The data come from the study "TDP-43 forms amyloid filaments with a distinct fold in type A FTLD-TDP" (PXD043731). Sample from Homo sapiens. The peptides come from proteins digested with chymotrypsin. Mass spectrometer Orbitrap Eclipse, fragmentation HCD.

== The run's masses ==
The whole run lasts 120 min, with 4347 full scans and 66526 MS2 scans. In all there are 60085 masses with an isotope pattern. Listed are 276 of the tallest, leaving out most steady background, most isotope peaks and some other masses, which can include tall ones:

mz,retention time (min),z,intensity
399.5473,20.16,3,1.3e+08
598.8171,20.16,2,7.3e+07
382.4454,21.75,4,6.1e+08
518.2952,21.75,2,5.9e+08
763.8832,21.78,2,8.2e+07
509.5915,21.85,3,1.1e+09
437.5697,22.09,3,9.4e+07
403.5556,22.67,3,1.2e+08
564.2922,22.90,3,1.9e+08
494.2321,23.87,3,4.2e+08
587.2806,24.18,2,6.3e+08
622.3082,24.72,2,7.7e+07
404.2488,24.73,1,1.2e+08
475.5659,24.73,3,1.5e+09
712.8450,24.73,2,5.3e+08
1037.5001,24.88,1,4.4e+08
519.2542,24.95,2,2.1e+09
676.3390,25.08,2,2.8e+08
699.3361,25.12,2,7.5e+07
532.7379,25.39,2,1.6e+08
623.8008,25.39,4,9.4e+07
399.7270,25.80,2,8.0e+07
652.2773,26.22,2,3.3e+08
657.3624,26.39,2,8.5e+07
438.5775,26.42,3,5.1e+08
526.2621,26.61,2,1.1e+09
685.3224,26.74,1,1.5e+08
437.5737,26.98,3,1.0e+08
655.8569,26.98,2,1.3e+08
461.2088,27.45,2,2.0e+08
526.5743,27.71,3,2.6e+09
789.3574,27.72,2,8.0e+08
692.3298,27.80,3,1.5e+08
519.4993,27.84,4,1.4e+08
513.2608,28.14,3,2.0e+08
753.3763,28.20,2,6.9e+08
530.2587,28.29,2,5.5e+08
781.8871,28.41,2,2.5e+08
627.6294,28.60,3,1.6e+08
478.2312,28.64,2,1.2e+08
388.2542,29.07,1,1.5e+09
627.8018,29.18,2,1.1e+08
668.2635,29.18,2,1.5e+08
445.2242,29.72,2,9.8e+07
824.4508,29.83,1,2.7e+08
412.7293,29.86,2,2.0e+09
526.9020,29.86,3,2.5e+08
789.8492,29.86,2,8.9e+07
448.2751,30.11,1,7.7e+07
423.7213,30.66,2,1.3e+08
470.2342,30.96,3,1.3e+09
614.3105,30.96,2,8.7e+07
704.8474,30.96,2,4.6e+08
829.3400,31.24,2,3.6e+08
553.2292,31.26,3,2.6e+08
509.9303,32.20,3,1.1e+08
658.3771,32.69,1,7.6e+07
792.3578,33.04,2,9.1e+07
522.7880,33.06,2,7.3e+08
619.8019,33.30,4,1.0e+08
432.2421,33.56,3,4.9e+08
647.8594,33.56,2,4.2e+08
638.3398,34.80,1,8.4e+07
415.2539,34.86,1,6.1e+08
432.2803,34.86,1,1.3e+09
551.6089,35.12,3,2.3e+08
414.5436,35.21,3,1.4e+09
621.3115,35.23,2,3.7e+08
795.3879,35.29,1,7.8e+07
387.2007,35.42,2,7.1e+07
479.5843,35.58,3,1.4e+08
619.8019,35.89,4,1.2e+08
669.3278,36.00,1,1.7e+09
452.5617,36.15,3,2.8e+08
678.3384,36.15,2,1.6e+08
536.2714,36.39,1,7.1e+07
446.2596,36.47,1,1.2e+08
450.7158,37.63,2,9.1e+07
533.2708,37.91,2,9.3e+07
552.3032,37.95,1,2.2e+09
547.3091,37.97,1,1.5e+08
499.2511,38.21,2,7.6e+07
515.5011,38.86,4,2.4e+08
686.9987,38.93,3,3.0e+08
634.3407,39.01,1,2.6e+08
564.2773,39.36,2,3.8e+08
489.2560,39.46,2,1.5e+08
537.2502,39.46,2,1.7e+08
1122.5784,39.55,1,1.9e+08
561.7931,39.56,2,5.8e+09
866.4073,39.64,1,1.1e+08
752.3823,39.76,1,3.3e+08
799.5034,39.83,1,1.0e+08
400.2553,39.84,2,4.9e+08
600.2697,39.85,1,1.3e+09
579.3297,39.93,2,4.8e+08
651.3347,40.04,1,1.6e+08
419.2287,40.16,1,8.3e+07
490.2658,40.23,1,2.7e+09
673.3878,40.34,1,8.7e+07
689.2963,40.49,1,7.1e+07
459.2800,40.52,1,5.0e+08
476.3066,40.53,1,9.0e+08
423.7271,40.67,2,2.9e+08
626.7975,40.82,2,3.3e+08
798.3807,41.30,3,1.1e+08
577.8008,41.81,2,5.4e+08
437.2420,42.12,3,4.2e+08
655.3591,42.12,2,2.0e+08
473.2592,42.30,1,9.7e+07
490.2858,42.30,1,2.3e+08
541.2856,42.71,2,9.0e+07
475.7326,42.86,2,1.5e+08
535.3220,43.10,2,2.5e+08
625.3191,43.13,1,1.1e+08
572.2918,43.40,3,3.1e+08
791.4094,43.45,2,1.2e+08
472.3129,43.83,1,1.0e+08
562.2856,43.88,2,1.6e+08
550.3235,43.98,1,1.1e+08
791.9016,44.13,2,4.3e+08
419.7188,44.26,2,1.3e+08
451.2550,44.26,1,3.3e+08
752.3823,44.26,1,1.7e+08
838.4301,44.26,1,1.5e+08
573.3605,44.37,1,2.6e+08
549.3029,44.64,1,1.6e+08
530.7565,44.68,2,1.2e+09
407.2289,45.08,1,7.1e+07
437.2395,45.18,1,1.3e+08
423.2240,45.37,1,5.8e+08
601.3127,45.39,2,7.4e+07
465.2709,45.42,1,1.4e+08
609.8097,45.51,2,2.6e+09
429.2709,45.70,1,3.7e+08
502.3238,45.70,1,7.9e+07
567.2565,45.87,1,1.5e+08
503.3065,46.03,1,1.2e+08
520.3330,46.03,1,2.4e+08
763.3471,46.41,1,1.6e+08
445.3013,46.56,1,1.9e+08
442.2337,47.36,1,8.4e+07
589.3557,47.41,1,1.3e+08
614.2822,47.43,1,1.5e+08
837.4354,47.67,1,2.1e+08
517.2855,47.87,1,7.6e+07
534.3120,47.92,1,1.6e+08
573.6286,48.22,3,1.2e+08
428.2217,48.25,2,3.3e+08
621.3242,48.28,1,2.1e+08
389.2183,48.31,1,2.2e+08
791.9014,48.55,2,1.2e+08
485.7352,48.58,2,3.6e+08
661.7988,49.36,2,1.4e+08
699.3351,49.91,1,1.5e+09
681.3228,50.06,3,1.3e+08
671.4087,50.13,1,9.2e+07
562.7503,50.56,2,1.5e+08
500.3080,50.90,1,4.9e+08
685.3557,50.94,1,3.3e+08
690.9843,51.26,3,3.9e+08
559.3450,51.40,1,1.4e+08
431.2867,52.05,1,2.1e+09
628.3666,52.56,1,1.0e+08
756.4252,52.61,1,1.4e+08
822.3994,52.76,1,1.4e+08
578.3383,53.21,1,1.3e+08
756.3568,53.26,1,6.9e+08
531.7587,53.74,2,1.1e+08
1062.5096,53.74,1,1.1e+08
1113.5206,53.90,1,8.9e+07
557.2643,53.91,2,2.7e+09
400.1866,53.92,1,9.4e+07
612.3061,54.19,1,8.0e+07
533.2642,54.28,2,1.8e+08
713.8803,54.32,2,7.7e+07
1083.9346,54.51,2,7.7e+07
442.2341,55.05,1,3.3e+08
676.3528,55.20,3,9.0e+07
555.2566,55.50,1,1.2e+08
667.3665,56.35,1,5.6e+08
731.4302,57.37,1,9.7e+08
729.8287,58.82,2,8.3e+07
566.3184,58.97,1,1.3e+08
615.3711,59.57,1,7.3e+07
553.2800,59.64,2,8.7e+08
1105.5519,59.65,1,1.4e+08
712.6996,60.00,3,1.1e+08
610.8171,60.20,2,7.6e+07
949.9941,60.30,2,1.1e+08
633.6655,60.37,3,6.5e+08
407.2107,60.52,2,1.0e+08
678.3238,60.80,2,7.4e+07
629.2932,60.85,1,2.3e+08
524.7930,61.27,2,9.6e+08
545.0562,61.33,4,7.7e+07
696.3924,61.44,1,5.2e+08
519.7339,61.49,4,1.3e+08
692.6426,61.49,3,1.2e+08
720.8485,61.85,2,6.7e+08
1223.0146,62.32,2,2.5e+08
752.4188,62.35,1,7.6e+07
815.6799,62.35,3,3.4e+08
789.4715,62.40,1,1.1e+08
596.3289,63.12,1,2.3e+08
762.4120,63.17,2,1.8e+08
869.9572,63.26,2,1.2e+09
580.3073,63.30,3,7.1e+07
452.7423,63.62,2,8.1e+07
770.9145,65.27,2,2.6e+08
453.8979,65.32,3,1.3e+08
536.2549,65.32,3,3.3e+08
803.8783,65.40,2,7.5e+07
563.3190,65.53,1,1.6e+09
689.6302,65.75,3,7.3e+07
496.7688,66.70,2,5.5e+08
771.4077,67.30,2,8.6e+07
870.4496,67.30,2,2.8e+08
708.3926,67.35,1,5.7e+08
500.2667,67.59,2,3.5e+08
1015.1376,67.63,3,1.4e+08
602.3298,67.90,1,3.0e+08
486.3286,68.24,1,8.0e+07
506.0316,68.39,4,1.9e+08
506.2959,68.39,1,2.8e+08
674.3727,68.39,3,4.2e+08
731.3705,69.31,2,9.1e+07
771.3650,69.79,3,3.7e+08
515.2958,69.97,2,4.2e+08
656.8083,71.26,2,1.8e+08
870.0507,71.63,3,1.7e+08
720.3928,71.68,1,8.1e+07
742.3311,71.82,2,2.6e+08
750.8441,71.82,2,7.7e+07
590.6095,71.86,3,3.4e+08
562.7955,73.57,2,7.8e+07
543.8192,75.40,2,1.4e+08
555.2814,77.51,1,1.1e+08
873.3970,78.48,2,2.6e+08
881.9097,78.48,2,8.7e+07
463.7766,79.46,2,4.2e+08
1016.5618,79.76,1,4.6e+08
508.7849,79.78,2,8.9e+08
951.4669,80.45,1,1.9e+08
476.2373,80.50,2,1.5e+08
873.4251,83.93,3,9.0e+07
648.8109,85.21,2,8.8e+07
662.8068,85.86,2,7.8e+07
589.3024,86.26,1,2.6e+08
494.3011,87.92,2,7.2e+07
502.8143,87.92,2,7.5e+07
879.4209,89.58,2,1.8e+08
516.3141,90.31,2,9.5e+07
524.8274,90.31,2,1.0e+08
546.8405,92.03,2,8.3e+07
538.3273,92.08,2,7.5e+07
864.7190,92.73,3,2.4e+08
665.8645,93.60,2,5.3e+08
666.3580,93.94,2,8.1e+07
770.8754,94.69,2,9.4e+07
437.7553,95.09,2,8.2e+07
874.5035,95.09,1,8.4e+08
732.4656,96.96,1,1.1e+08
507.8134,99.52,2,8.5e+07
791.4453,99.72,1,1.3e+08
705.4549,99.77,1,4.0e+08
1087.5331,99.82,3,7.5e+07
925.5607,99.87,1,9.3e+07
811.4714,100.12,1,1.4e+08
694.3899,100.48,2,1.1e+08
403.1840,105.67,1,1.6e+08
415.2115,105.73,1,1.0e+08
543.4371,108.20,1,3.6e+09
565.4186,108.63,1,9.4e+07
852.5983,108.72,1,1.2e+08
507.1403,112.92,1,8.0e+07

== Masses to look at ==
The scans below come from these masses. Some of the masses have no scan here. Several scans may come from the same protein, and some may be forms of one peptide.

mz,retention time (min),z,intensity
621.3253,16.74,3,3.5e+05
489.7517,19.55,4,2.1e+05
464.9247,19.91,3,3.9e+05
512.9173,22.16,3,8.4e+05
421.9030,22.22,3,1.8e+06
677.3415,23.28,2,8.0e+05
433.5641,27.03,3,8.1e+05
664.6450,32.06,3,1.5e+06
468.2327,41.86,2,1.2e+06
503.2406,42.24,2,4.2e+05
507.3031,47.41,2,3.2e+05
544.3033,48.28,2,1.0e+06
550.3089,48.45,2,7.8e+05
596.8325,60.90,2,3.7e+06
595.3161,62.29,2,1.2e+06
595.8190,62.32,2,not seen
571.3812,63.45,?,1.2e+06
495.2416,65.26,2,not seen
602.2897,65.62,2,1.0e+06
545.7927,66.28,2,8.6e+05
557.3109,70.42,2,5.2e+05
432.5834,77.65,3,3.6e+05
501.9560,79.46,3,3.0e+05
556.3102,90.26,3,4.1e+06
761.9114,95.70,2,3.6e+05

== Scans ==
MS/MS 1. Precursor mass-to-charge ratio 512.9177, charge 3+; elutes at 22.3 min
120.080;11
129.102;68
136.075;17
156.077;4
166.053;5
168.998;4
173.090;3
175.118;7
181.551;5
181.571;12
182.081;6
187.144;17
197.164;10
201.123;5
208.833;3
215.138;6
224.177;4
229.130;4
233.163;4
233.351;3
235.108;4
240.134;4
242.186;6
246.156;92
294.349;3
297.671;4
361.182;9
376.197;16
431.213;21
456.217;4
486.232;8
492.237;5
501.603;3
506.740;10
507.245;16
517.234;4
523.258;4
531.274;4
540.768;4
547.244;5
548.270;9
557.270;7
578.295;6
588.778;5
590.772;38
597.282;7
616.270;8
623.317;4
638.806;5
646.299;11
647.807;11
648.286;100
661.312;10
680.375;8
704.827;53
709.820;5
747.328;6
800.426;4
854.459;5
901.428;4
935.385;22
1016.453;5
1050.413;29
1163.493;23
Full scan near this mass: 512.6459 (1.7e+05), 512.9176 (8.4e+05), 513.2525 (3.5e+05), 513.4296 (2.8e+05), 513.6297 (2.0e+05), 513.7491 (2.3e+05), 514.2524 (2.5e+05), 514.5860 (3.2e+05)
Possible identities:
1. KIDFGDSARADDAR: 99%
Source protein: Guanine nucleotide-binding protein G(i) subunit alpha-1 (GNAI1, P63096)
Annotation: 175.118 y1, 246.156 y2, 361.182 y3, 547.244 y5, 431.213 y8(2+), 517.234 y10(2+), 590.772 y11(2+), 648.286 y12(2+), 704.827 y13(2+), 242.186 b2, 531.274 b10(2+), 588.778 b11(2+), 646.299 b12(2+), 229.130 y2-NH3, 1016.453 y10-NH3, 1163.493 y11-NH3, 224.177 b2-H2O, 507.245 p-NH3(3+), 120.080 imm F

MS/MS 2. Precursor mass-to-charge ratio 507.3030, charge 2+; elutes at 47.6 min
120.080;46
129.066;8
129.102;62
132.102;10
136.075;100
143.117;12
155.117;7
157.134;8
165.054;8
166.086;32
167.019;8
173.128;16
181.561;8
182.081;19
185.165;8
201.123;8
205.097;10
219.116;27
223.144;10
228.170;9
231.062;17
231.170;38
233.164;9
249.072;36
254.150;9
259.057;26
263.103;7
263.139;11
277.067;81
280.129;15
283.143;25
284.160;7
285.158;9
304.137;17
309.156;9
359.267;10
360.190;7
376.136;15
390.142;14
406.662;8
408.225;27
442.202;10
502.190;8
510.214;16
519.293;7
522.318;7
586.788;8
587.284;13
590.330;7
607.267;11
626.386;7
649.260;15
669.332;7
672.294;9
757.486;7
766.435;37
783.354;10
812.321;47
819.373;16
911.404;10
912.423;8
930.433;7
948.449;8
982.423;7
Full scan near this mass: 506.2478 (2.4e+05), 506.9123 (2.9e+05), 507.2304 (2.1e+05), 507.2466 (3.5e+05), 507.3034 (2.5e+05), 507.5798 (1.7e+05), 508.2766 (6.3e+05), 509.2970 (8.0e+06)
Possible identities:
1. AGQAEVVKVL: 75%
Source protein: Ankyrin-2 (ANK2, Q01484) (or a close relative), if the peptide is right
Annotation: 132.102 y1, 231.170 y2, 359.267 y3, 757.486 y7, 129.066 b2

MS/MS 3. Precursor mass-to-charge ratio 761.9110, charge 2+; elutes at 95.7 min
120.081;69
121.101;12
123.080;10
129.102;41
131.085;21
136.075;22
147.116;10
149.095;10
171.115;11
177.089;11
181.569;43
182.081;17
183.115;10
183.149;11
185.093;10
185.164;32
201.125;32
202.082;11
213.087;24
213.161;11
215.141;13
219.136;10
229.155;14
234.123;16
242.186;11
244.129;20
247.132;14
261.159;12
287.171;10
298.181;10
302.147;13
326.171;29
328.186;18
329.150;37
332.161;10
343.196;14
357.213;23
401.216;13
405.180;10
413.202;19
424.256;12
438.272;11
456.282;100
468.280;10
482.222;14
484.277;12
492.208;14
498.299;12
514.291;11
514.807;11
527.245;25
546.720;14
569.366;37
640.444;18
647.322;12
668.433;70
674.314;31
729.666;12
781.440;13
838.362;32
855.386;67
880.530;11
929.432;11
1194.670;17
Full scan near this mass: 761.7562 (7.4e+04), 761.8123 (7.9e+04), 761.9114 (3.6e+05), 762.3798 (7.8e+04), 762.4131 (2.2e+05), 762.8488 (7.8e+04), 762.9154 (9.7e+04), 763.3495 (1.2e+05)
Possible identities:
1. VIKDLVPDLSNFY: 99%
Source protein: Succinate dehydrogenase [ubiquinone] iron-sulfur subunit, mitochondrial (SDHB, P21912)
Annotation: 182.081 y1, 329.150 y2, 855.386 y7, 213.161 b2, 456.282 b4, 569.366 b5, 668.433 b6, 1194.670 b11, 838.362 y7-NH3, 647.322 y11-NH3(2+), 438.272 b4-H2O, 185.164 a2, 185.093 internal PD-CO, 201.125 internal LS, 202.082 internal SN, 213.087 internal PD, 242.186 internal IK, 244.129 internal KD, 326.171 internal PDL, 328.186 internal DLV, 357.213 internal IKD, 413.202 internal PDLS, 527.245 internal PDLSN, 674.314 internal PDLSNF, 120.081 imm F, 136.075 imm Y

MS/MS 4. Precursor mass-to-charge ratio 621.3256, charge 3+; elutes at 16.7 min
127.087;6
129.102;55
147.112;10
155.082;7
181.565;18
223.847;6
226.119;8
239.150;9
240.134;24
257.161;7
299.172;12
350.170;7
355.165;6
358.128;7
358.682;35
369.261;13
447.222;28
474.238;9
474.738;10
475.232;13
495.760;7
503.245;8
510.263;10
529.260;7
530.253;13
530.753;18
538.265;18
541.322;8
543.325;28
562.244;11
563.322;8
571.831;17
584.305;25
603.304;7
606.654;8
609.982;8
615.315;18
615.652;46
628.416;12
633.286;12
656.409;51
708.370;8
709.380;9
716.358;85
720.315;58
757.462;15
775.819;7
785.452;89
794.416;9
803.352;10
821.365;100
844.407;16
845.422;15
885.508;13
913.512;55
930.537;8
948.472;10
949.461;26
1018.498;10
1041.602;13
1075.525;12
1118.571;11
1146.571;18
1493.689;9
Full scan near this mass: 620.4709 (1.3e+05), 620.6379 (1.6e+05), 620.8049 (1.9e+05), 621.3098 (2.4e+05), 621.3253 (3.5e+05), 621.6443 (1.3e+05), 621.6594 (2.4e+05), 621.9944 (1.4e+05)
Possible identities:
1. RVISSIEQKTSADGNEK: 99%
Source protein: 14-3-3 protein gamma (YWHAG, P61981)
Annotation: 147.112 y1, 447.222 y4, 562.244 y5, 633.286 y6, 720.315 y7, 821.365 y8, 949.461 y9, 475.232 y9(2+), 1493.689 y14, 369.261 b3, 543.325 b5, 656.409 b6, 785.452 b7, 913.512 b8, 1041.602 b9, 571.831 b10(2+), 708.370 b13(2+), 129.102 y1-H2O, 803.352 y8-H2O, 530.253 y10-H2O(2+), 530.753 y10-NH3(2+), 239.150 b2-NH3, 563.322 b10-NH3(2+), 628.416 a6, 757.462 a7, 615.315 p-H2O(3+), 615.652 p-NH3(3+), 257.161 internal QK

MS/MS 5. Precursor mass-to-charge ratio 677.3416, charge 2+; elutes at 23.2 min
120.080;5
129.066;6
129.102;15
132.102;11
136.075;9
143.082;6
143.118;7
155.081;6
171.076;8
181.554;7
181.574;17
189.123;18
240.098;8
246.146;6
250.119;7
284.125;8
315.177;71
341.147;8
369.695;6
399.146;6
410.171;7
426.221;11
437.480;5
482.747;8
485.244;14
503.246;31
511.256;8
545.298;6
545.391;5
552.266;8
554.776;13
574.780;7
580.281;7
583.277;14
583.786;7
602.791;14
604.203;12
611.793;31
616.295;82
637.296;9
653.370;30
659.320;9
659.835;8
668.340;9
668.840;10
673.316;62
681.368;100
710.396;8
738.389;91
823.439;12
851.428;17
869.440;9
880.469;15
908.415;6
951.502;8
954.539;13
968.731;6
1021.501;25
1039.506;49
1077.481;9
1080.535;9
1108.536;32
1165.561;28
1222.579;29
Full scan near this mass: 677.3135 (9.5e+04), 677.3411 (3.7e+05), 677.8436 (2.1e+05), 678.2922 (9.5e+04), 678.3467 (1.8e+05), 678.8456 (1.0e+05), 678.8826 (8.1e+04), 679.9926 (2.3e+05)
Possible identities:
1. TGRP[+15.9949]GPVGP[+15.9949]P[+15.9949]GSGGL: 75%
Source protein: Collagen alpha-1(V) chain (COL5A1, P20908), if the peptide is right
Annotation: 132.102 y1, 189.123 y2, 246.146 y3, 503.246 y6, 616.295 y7, 673.316 y8, 869.440 y10, 1039.506 y12, 315.177 b3, 485.244 b5, 681.368 b7, 738.389 b8, 369.695 b8(2+), 851.428 b9, 426.221 b9(2+), 482.747 b10(2+), 1021.501 b11, 511.256 b11(2+), 1108.536 b12, 554.776 b12(2+), 1165.561 b13, 583.277 b13(2+), 1222.579 b14, 611.793 b14(2+), 602.791 b14-H2O(2+), 653.370 a7, 710.396 a8, 823.439 a9, 1080.535 a12, 668.340 p-H2O(2+), 143.082 internal P[+15.9949]G-CO, 155.081 internal GP, 171.076 internal P[+15.9949]G, 284.125 internal GP[+15.9949]P[+15.9949], 341.147 internal GP[+15.9949]P[+15.9949]G, 668.840 p-H2O(2+)+i

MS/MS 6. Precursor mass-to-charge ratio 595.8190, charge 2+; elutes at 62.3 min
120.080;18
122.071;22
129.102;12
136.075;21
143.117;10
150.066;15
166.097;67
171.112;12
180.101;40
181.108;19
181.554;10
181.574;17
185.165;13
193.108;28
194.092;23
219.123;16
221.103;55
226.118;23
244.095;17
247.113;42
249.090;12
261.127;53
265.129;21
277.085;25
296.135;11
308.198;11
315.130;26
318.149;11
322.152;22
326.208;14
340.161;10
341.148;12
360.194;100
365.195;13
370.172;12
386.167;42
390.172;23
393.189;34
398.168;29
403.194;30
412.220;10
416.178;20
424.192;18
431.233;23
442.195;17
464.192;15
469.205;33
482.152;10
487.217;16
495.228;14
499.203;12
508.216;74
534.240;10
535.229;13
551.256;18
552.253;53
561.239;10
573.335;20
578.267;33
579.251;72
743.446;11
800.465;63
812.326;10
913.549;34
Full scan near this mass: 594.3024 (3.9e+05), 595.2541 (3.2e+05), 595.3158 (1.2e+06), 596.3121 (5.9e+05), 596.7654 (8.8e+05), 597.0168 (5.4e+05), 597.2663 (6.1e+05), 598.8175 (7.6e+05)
Possible identities:
1. M[+15.9949]ELGGLGERVL as its M+1 isotope: 70%
Source protein: Sodium/potassium-transporting ATPase subunit alpha-2 (ATP1A2, P50993) (or a close relative), if the peptide is right
Annotation: 573.335 y5, 743.446 y7, 800.465 y8, 913.549 y9, 277.085 b2, 390.172 b3, 249.090 a2

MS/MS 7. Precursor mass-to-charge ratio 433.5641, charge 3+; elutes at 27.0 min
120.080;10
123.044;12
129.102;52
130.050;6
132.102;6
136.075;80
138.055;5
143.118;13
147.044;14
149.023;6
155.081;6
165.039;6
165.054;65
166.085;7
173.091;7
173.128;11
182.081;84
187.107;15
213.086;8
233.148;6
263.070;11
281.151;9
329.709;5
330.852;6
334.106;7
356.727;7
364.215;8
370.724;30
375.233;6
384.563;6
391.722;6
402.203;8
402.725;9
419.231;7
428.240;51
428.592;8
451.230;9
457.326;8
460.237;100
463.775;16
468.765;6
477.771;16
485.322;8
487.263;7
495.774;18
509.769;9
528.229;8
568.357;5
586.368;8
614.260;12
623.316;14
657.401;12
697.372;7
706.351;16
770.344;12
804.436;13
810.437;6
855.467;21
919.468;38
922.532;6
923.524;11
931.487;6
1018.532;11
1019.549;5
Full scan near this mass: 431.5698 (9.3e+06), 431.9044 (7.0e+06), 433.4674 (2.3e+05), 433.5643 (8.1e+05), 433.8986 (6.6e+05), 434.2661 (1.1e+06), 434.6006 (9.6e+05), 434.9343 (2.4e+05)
Possible identities:
1. RKTVTAM[+15.9949]DVVY: 99%
Source protein: Histone H4 (H4C1, P62805)
Annotation: 182.081 y1, 281.151 y2, 485.322 b4, 586.368 b5, 657.401 b6, 804.436 b7, 402.725 b7(2+), 919.468 b8, 460.237 b8(2+), 1018.532 b9, 509.769 b9(2+), 568.357 b5-H2O, 855.467 b8-CH4SO, 451.230 b8-H2O(2+), 457.326 a4, 334.106 internal AM[+15.9949]D, 136.075 imm Y

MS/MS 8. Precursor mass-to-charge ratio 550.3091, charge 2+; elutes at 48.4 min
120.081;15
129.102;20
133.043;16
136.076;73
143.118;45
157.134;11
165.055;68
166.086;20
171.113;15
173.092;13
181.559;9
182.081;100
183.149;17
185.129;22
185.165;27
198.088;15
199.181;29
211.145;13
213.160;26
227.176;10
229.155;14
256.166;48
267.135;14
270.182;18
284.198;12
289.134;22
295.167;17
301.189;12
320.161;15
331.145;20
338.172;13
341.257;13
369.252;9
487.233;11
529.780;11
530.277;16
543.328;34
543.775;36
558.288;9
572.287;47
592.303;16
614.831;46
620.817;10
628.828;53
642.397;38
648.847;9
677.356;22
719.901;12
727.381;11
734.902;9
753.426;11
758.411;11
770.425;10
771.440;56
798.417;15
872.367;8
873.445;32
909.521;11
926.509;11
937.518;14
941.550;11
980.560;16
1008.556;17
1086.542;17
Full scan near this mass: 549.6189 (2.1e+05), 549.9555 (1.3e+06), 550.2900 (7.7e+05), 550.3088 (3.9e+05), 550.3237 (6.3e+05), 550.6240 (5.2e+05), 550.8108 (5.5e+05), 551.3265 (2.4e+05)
Possible identities:
1. ASGLEVGRTPI: 90%
Source protein: Sodium/potassium-transporting ATPase subunit alpha-2 (ATP1A2, P50993)
Annotation: 229.155 y2, 543.328 y5, 642.397 y6, 771.440 y7, 941.550 y9, 770.425 b8, 211.145 y2-H2O, 753.426 y7-H2O, 198.088 b3-H2O

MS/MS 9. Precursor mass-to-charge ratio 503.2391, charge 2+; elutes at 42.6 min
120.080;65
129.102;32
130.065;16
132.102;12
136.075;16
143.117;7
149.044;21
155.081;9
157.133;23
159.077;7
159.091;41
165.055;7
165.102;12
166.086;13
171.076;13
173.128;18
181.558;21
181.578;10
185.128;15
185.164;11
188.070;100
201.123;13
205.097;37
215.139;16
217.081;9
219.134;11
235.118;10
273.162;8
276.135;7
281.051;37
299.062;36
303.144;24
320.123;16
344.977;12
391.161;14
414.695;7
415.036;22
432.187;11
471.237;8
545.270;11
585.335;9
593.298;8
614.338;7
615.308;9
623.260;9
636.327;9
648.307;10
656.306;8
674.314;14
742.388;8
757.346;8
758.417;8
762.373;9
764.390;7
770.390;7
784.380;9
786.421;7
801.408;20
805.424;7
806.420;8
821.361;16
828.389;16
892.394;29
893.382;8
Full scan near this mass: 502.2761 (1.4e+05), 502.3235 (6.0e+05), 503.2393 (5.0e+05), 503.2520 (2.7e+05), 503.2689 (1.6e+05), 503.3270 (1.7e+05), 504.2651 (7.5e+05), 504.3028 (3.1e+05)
Possible identities:
1. IAM[+15.9949]EIEHF: 99%
Source protein: Sodium/potassium-transporting ATPase subunit alpha-2 (ATP1A2, P50993)
Annotation: 166.086 y1, 303.144 y2, 432.187 y3, 545.270 y4, 674.314 y5, 185.128 b2, 656.306 y5-H2O, 757.346 y6-CH4SO, 828.389 y7-CH4SO, 157.133 a2, 471.237 p-CH4SO(2+), 120.080 imm F

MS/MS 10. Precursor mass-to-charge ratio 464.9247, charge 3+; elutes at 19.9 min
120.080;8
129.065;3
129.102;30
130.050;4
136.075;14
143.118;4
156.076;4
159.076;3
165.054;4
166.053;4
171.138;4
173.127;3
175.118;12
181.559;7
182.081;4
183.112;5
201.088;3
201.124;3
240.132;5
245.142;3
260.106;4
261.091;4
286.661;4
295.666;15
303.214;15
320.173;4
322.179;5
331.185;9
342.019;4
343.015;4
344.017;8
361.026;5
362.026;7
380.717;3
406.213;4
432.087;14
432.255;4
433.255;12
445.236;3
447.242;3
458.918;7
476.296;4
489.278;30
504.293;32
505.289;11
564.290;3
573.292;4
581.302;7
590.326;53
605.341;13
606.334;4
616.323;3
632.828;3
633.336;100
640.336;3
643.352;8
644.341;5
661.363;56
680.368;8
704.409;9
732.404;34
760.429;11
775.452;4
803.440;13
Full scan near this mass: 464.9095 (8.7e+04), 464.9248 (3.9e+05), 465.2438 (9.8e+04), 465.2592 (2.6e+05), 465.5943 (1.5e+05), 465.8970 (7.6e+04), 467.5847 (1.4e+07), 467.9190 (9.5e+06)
Possible identities:
1. RYLAEVATGEKR: 99%
Source protein: 14-3-3 protein gamma (YWHAG, P61981)
Annotation: 175.118 y1, 303.214 y2, 432.255 y3, 489.278 y4, 245.142 y4(2+), 590.326 y5, 295.666 y5(2+), 661.363 y6, 331.185 y6(2+), 760.429 y7, 380.717 y7(2+), 445.236 y8(2+), 320.173 b2, 433.255 b3, 504.293 b4, 633.336 b5, 732.404 b6, 803.440 b7, 573.292 y5-NH3, 286.661 y5-H2O(2+), 643.352 y6-H2O, 644.341 y6-NH3, 322.179 y6-H2O(2+), 476.296 a4, 605.341 a5, 704.409 a6, 458.918 p-H2O(3+), 159.076 internal TG, 201.088 internal AE, 136.075 imm Y

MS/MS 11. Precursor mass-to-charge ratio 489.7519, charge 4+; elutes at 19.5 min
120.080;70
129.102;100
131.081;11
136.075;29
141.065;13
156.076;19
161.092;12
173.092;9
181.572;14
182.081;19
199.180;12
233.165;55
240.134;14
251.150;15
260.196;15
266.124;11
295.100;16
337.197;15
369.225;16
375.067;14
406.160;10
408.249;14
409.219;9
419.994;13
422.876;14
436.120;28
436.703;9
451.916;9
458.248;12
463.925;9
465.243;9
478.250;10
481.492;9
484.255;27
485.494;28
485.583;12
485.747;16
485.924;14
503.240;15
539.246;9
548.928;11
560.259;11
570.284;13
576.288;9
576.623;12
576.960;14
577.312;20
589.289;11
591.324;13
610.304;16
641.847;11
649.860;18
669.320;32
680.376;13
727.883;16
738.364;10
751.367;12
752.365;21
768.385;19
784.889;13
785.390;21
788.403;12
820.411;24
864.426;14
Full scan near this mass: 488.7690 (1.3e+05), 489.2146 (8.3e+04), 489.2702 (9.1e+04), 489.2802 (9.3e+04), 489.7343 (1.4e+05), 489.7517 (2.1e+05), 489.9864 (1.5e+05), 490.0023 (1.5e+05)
Possible identities:
1. KTSADGNEKKIEM[+15.9949]VRAY: 98%
Source protein: 14-3-3 protein gamma (YWHAG, P61981)
Annotation: 182.081 y1, 409.219 y3, 577.312 y9(2+), 641.847 y10(2+), 784.889 y13(2+), 820.411 y14(2+), 576.288 y15(3+), 503.240 b5, 560.259 b6, 591.324 y5-CH4SO, 788.403 y14-CH4SO(2+), 485.494 p-NH3(4+), 136.075 imm Y, 485.747 p-NH3(4+)+i, 576.623 y15(3+)+i, 576.960 y15(3+)+2i, 785.390 y13(2+)+i

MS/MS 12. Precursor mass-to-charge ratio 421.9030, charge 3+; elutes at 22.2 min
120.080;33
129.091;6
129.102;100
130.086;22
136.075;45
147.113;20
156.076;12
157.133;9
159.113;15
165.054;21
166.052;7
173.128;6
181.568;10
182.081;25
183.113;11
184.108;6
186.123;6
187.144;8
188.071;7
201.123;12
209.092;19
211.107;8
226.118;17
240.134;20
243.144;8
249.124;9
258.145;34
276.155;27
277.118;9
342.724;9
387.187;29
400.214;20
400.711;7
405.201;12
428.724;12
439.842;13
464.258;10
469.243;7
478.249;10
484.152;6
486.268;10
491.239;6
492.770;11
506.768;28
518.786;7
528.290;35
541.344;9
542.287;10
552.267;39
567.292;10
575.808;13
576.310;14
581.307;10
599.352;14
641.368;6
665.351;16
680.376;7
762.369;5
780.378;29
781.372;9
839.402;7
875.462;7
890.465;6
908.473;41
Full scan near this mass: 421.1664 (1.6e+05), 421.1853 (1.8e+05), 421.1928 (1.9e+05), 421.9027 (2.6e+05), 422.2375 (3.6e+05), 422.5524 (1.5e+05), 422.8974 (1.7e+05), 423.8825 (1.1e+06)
Possible identities:
1. LNKKDIFEEK: 50%
2. LNKKDLFEEK: 50%
Mass alone cannot separate the I and L versions.
Source protein: Guanine nucleotide-binding protein G(i) subunit alpha-1 (GNAI1, P63096) (or a close relative)
Annotation, taking the likeliest candidate: 147.113 y1, 276.155 y2, 405.201 y3, 552.267 y4, 665.351 y5, 780.378 y6, 908.473 y7, 518.786 y8(2+), 575.808 y9(2+), 599.352 b5, 129.102 y1-H2O, 130.086 y1-NH3, 258.145 y2-H2O, 387.187 y3-H2O, 762.369 y6-H2O, 890.465 y7-H2O, 567.292 y9-NH3(2+), 211.107 b2-NH3, 486.268 b8-NH3(2+), 120.080 imm F, 576.310 y9(2+)+i

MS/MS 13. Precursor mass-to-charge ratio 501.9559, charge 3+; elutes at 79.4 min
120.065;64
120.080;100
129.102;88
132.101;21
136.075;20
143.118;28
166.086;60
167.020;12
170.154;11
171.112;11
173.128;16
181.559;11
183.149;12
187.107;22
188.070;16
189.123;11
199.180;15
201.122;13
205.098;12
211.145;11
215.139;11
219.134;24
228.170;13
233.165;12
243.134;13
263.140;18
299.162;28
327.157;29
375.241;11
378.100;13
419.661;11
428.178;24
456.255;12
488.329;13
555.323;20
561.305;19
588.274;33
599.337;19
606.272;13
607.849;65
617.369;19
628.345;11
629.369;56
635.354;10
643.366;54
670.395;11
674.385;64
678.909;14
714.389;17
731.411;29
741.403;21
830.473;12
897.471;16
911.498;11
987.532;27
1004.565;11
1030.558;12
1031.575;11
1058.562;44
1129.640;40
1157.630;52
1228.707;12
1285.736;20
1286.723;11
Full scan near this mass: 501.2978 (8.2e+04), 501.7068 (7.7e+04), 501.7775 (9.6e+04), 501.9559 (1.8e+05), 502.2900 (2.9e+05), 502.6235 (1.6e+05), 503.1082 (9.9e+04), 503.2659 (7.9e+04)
Possible identities:
1. KVFLENVIRDAVT: 99%
Source protein: Histone H4 (H4C1, P62805)
Annotation: 120.065 y1, 219.134 y2, 561.305 y5, 674.385 y6, 1129.640 y10, 228.170 b2, 375.241 b3, 488.329 b4, 617.369 b5, 731.411 b6, 830.473 b7, 607.849 b10(2+), 1285.736 b11, 643.366 b11(2+), 201.122 y2-H2O, 211.145 b2-NH3, 714.389 b6-NH3, 599.337 b10-NH3(2+), 456.255 internal IRDA, 120.080 imm F

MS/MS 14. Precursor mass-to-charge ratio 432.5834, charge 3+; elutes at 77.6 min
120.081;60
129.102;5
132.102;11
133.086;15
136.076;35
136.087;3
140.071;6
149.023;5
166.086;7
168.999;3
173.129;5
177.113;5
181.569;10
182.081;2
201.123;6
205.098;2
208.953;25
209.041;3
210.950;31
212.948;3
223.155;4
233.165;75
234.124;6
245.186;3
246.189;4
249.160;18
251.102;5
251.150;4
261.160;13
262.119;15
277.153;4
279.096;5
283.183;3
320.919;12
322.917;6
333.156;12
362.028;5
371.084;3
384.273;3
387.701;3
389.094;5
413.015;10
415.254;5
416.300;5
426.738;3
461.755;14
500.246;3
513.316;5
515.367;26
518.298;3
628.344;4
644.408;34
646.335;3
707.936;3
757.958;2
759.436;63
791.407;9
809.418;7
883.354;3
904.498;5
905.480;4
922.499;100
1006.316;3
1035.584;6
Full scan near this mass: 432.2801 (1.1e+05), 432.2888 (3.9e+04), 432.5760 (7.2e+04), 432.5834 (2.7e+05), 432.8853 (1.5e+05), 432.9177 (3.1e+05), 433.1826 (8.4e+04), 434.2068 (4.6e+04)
Possible identities:
1. IFIYDEVRKL: 99%
Source protein: Sodium/potassium-transporting ATPase subunit alpha-2 (ATP1A2, P50993)
Annotation: 132.102 y1, 416.300 y3, 515.367 y4, 644.408 y5, 759.436 y6, 922.499 y7, 461.755 y7(2+), 1035.584 y8, 518.298 y8(2+), 261.160 b2, 904.498 y7-H2O, 905.480 y7-NH3, 233.165 a2, 249.160 internal IY-CO, 251.102 internal YD-CO, 277.153 internal IY, 279.096 internal YD, 384.273 internal VRK, 500.246 internal DEVR, 513.316 internal EVRK, 120.081 imm F, 136.076 imm Y

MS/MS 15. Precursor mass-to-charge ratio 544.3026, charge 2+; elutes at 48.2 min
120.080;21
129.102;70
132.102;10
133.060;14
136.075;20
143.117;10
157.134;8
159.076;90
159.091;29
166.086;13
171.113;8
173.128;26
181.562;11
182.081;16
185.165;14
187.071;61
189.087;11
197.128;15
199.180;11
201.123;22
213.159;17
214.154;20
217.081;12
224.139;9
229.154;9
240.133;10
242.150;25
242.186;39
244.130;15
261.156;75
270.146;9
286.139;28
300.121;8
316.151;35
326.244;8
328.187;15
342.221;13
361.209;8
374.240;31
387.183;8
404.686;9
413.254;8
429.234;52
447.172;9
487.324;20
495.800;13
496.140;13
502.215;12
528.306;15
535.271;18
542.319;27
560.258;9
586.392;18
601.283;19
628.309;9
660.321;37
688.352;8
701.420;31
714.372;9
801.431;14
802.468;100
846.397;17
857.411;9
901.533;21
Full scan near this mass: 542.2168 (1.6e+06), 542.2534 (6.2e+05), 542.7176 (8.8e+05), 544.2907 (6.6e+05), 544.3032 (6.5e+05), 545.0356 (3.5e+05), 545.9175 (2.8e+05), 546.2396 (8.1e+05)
Possible identities:
1. DAVTDVIIKN: 99%
Source protein: Guanine nucleotide-binding protein G(i) subunit alpha-1 (GNAI1, P63096) (or a close relative)
Annotation: 133.060 y1, 261.156 y2, 374.240 y3, 487.324 y4, 586.392 y5, 701.420 y6, 802.468 y7, 901.533 y8, 187.071 b2, 286.139 b3, 387.183 b4, 502.215 b5, 601.283 b6, 714.372 b7, 244.130 y2-NH3, 159.076 a2, 143.117 internal AV-CO, 171.113 internal AV, 173.128 internal VT-CO, 185.165 internal VI-CO, 189.087 internal TD-CO, 201.123 internal VT, 213.159 internal VI, 217.081 internal TD, 242.186 internal IK, 316.151 internal VTD, 326.244 internal VII, 328.187 internal DVI, 429.234 internal TDVI

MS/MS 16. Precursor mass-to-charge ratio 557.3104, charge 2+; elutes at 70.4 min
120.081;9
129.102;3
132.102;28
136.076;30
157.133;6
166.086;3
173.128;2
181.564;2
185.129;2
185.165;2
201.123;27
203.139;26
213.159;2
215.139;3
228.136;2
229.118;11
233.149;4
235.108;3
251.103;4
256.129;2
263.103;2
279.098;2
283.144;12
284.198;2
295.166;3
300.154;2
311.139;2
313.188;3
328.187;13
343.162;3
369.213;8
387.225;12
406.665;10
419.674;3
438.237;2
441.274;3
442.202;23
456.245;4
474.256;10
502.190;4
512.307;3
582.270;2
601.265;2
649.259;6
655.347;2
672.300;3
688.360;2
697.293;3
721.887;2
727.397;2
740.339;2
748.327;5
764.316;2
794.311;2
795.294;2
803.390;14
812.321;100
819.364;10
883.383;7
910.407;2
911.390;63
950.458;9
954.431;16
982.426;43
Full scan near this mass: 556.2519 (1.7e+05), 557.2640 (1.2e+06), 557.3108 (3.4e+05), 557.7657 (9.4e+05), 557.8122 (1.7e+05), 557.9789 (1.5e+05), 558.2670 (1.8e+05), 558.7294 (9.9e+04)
Possible identities:
1. DIVLAQSPASL: 98%
Annotation: 132.102 y1, 387.225 y4, 474.256 y5, 229.118 b2, 328.187 b3, 441.274 b4, 512.307 b5, 727.397 b7, 369.213 y4-H2O, 456.245 y5-H2O, 655.347 y7-H2O, 201.123 a2, 256.129 internal SPA, 284.198 internal VLA, 313.188 internal LAQ, 343.162 internal SPAS

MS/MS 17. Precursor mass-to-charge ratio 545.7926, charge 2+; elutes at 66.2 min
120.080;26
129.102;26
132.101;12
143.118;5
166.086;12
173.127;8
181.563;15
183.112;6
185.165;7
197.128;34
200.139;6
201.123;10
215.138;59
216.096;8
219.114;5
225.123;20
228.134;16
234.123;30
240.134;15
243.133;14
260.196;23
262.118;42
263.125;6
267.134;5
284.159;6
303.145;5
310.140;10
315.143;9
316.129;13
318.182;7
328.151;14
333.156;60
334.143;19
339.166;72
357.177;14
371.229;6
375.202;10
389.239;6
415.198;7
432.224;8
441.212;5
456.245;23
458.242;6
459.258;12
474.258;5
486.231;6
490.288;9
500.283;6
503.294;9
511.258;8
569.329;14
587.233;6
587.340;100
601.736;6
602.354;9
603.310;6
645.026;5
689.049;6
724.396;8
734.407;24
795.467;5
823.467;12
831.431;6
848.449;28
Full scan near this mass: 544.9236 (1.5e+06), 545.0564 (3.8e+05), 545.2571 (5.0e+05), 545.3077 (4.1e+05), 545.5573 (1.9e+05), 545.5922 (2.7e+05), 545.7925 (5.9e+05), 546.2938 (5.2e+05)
Possible identities:
1. ELNFPTEKL: 99%
Source protein: Sodium/potassium-transporting ATPase subunit alpha-2 (ATP1A2, P50993)
Annotation: 132.101 y1, 260.196 y2, 389.239 y3, 490.288 y4, 587.340 y5, 734.407 y6, 848.449 y7, 243.133 b2, 357.177 b3, 371.229 y3-H2O, 569.329 y5-H2O, 225.123 b2-H2O, 339.166 b3-H2O, 486.231 b4-H2O, 215.138 a2, 200.139 internal LN-CO, 228.134 internal LN, 234.123 internal NF-CO, 262.118 internal NF, 310.140 internal PTE-H2O, 328.151 internal PTE, 375.202 internal LNF, 456.245 internal PTEK, 120.080 imm F

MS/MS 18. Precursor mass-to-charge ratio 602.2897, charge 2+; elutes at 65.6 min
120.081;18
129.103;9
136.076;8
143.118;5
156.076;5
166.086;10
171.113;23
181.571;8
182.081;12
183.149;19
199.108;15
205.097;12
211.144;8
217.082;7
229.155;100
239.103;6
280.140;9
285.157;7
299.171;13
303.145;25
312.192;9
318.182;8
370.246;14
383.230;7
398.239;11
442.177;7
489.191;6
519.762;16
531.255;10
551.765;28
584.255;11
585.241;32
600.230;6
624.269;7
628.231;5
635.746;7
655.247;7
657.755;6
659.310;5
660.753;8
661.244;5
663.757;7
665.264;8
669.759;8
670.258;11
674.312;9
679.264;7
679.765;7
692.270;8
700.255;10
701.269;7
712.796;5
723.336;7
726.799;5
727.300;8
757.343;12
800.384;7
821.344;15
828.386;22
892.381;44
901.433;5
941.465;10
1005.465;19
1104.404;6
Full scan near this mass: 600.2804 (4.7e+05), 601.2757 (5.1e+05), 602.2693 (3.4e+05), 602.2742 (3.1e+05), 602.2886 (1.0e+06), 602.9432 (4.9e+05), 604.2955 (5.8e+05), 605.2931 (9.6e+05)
Against scan 9, this peptide measures about 198.10 Da heavier. Shared peaks include that scan's y1, y2 and y5. Shifted by that mass: that scan's b2 to 383.230 (b4 here).
Possible identities:
1. TPIAM[+15.9949]EIEHF: 99%
Source protein: Sodium/potassium-transporting ATPase subunit alpha-2 (ATP1A2, P50993)
Annotation: 166.086 y1, 303.145 y2, 674.312 y5, 821.344 y6, 892.381 y7, 1005.465 y8, 551.765 y9(2+), 199.108 b2, 312.192 b3, 383.230 b4, 659.310 b6, 901.433 b8, 828.386 y7-CH4SO, 519.762 y9-CH4SO(2+), 171.113 a2, 120.081 imm F

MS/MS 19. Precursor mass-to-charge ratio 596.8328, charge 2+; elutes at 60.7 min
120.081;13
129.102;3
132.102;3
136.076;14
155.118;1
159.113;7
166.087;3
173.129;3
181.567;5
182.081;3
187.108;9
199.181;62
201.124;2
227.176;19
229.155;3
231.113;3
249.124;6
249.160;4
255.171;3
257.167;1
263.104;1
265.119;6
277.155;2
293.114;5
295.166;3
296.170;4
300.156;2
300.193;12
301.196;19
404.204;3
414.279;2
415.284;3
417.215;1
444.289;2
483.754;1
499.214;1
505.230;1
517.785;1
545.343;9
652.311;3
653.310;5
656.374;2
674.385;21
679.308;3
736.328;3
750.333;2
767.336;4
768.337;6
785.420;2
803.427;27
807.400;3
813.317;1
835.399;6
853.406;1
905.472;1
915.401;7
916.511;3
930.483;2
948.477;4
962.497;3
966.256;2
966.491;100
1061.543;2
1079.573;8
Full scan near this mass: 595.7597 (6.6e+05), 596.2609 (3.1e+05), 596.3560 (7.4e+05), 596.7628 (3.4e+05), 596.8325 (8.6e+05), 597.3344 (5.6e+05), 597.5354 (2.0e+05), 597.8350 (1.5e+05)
Possible identities:
1. LIYEETRGVL: 99%
Source protein: Histone H4 (H4C1, P62805)
Annotation: 132.102 y1, 444.289 y4, 545.343 y5, 674.385 y6, 803.427 y7, 966.491 y8, 483.754 y8(2+), 1079.573 y9, 227.176 b2, 905.472 b7, 962.497 b8, 656.374 y6-H2O, 785.420 y7-H2O, 948.477 y8-H2O, 199.181 a2, 249.160 internal IY-CO, 265.119 internal YE-CO, 277.155 internal IY, 293.114 internal YE, 136.076 imm Y

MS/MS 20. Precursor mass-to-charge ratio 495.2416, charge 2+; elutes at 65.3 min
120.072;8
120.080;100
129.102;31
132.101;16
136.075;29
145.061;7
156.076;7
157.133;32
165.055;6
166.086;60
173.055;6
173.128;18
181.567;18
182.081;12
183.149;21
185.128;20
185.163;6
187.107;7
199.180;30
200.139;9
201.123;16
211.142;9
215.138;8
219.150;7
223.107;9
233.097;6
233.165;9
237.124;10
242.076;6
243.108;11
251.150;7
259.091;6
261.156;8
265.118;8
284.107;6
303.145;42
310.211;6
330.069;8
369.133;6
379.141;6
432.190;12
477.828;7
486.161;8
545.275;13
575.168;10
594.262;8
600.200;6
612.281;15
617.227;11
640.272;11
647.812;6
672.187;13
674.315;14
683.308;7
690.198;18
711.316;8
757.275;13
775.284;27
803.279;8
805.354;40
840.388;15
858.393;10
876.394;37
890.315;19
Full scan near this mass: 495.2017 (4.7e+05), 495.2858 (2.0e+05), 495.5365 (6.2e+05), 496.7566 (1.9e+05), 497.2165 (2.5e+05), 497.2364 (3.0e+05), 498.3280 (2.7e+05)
Compared with scan 9, this peptide measures about 16.00 Da lighter. The peaks in common include that scan's b2, y1, y2, y3, y4 and y5.
Possible identities:
1. IAMEIEHF: 99%
Source protein: Sodium/potassium-transporting ATPase subunit alpha-2 (ATP1A2, P50993)
Annotation: 166.086 y1, 303.145 y2, 432.190 y3, 545.275 y4, 674.315 y5, 805.354 y6, 876.394 y7, 185.128 b2, 858.393 y7-H2O, 157.133 a2, 120.080 imm F

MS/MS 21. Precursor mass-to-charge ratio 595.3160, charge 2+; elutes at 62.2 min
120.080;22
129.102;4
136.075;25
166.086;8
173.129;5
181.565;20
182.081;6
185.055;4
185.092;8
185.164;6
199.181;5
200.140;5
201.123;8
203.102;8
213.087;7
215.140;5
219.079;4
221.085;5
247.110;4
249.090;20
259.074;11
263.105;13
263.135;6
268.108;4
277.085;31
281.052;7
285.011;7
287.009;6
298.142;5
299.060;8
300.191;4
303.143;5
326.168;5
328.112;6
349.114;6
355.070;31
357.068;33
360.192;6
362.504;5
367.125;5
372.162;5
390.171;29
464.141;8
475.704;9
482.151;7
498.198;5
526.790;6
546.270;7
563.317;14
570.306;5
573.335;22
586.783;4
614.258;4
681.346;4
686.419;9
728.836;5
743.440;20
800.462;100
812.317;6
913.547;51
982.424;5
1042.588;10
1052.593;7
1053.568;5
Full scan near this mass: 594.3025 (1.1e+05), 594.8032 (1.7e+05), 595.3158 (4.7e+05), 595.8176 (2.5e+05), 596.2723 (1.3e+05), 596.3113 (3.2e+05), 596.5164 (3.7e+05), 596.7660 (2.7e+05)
Possible identities:
1. M[+15.9949]ELGGLGERVL: 99%
Source protein: Sodium/potassium-transporting ATPase subunit alpha-2 (ATP1A2, P50993) (or a close relative)
Annotation: 573.335 y5, 686.419 y6, 743.440 y7, 800.462 y8, 913.547 y9, 1042.588 y10, 277.085 b2, 390.171 b3, 213.087 b2-CH4SO, 259.074 b2-H2O, 326.168 b3-CH4SO, 372.162 b3-H2O, 249.090 a2, 563.317 p-CH4SO(2+)

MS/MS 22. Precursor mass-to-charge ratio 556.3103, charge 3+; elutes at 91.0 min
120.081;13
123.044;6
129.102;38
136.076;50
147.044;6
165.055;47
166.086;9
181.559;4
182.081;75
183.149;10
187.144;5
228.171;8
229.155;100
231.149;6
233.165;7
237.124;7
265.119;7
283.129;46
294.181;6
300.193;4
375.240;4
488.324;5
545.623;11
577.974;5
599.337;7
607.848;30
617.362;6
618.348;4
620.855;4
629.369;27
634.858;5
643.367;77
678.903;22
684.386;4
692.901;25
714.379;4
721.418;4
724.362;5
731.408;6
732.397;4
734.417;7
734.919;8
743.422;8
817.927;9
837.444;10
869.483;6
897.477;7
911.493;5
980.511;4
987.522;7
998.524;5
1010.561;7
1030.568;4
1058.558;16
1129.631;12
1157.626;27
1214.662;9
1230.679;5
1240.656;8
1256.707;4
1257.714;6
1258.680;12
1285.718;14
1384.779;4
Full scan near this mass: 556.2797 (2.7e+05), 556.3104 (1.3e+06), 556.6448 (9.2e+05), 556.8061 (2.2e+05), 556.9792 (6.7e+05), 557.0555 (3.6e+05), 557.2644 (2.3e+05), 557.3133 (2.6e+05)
Relative to scan 13, the neutral mass is about 163.06 Da heavier. Recurring here: that scan's b2, b3, b4, b5, b6, b10(2+), b11 and b11(2+). Moved by the same mass: scan 13's y1 to 283.129 (y2 here), y5 to 724.362 (y6 here), y6 to 837.444 (y7 here).
Possible identities:
1. KVFLENVIRDAVTY: 99%
Source protein: Histone H4 (H4C1, P62805)
Annotation: 182.081 y1, 283.129 y2, 724.362 y6, 837.444 y7, 228.171 b2, 375.240 b3, 488.324 b4, 617.362 b5, 731.408 b6, 607.848 b10(2+), 1285.718 b11, 643.367 b11(2+), 692.901 b12(2+), 743.422 b13(2+), 265.119 y2-H2O, 714.379 b6-NH3, 599.337 b10-NH3(2+), 634.858 b11-NH3(2+), 684.386 b12-NH3(2+), 734.417 b13-H2O(2+), 120.081 imm F, 136.076 imm Y, 734.919 b13-H2O(2+)+i

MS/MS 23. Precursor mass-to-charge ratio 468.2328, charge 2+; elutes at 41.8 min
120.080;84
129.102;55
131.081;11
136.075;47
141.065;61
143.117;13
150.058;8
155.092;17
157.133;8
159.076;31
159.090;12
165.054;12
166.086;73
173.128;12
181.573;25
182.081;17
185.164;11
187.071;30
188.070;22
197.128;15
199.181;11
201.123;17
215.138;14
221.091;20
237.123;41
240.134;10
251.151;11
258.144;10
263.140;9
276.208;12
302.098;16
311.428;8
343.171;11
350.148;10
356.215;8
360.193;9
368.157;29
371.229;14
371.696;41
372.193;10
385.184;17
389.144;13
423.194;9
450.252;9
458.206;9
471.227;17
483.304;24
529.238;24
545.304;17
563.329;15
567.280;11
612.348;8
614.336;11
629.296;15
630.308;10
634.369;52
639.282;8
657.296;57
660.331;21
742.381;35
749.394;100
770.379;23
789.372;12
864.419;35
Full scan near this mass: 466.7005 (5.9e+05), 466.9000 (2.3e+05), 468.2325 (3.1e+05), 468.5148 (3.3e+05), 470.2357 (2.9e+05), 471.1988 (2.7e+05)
Possible identities:
1. ADDARQLF: 99%
Source protein: Guanine nucleotide-binding protein G(i) subunit alpha-1 (GNAI1, P63096) (or a close relative)
Annotation: 166.086 y1, 563.329 y4, 634.369 y5, 749.394 y6, 864.419 y7, 187.071 b2, 302.098 b3, 529.238 b5, 657.296 b6, 770.379 b7, 639.282 b6-H2O, 159.076 a2, 629.296 a6, 742.381 a7, 343.171 internal DAR, 471.227 internal DARQ, 120.080 imm F

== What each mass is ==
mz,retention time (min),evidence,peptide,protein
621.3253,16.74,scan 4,RVISSIEQKTSADGNEK,YWHAG
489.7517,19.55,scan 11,KTSADGNEKKIEM[+15.9949]VRAY,YWHAG
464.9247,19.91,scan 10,RYLAEVATGEKR,YWHAG
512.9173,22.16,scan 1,KIDFGDSARADDAR,GNAI1
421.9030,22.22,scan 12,LNKKDIFEEK (I or L uncertain),GNAI1 (or a close relative)
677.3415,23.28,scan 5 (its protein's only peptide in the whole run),TGRP[+15.9949]GPVGP[+15.9949]P[+15.9949]GSGGL (uncertain),"COL5A1, if the peptide is right (rests on one peptide)"
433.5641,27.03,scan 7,RKTVTAM[+15.9949]DVVY,H4C1
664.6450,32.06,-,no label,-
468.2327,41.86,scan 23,ADDARQLF,GNAI1 (or a close relative)
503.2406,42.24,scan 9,IAM[+15.9949]EIEHF,ATP1A2
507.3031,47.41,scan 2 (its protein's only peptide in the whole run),AGQAEVVKVL (uncertain),"ANK2 (or a close relative), if the peptide is right (rests on one peptide)"
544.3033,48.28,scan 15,DAVTDVIIKN,GNAI1 (or a close relative)
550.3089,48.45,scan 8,ASGLEVGRTPI,ATP1A2
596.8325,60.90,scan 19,LIYEETRGVL,H4C1
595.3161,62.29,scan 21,M[+15.9949]ELGGLGERVL,ATP1A2 (or a close relative)
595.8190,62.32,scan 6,M[+15.9949]ELGGLGERVL as its M+1 isotope (uncertain),"ATP1A2 (or a close relative), if the peptide is right"
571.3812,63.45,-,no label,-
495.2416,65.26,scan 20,IAMEIEHF,ATP1A2
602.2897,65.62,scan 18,TPIAM[+15.9949]EIEHF,ATP1A2
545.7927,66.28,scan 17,ELNFPTEKL,ATP1A2
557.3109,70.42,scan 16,DIVLAQSPASL,-
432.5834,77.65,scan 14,IFIYDEVRKL,ATP1A2
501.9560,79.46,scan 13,KVFLENVIRDAVT,H4C1
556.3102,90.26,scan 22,KVFLENVIRDAVTY,H4C1
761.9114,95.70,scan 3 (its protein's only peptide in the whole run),VIKDLVPDLSNFY,SDHB (rests on one peptide)

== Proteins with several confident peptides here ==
- Scans 1, 12, 15 and 23: 4 peptides of Guanine nucleotide-binding protein G(i) subunit alpha-1 (GNAI1, P63096). These scans cover residues 92-108, 268-277 and 337-346 of its 354 residues. 3 of the peptides could also come from a close relative.
- Scans 4, 10 and 11: 3 peptides of 14-3-3 protein gamma (YWHAG, P61981). These scans cover residues 61-85 and 132-143 of its 247 residues.
- Scans 7, 13, 19 and 22: 4 peptides of Histone H4 (H4C1, P62805). These scans cover residues 50-73 and 79-89 of its 103 residues.
- Scans 8, 9, 14, 17, 18, 20 and 21: 6 peptides of Sodium/potassium-transporting ATPase subunit alpha-2 (ATP1A2, P50993). These scans cover residues 272-289, 540-550, 572-580 and 995-1004 of its 1020 residues. 1 of the peptides could also come from a close relative. Scan 6 may belong here too.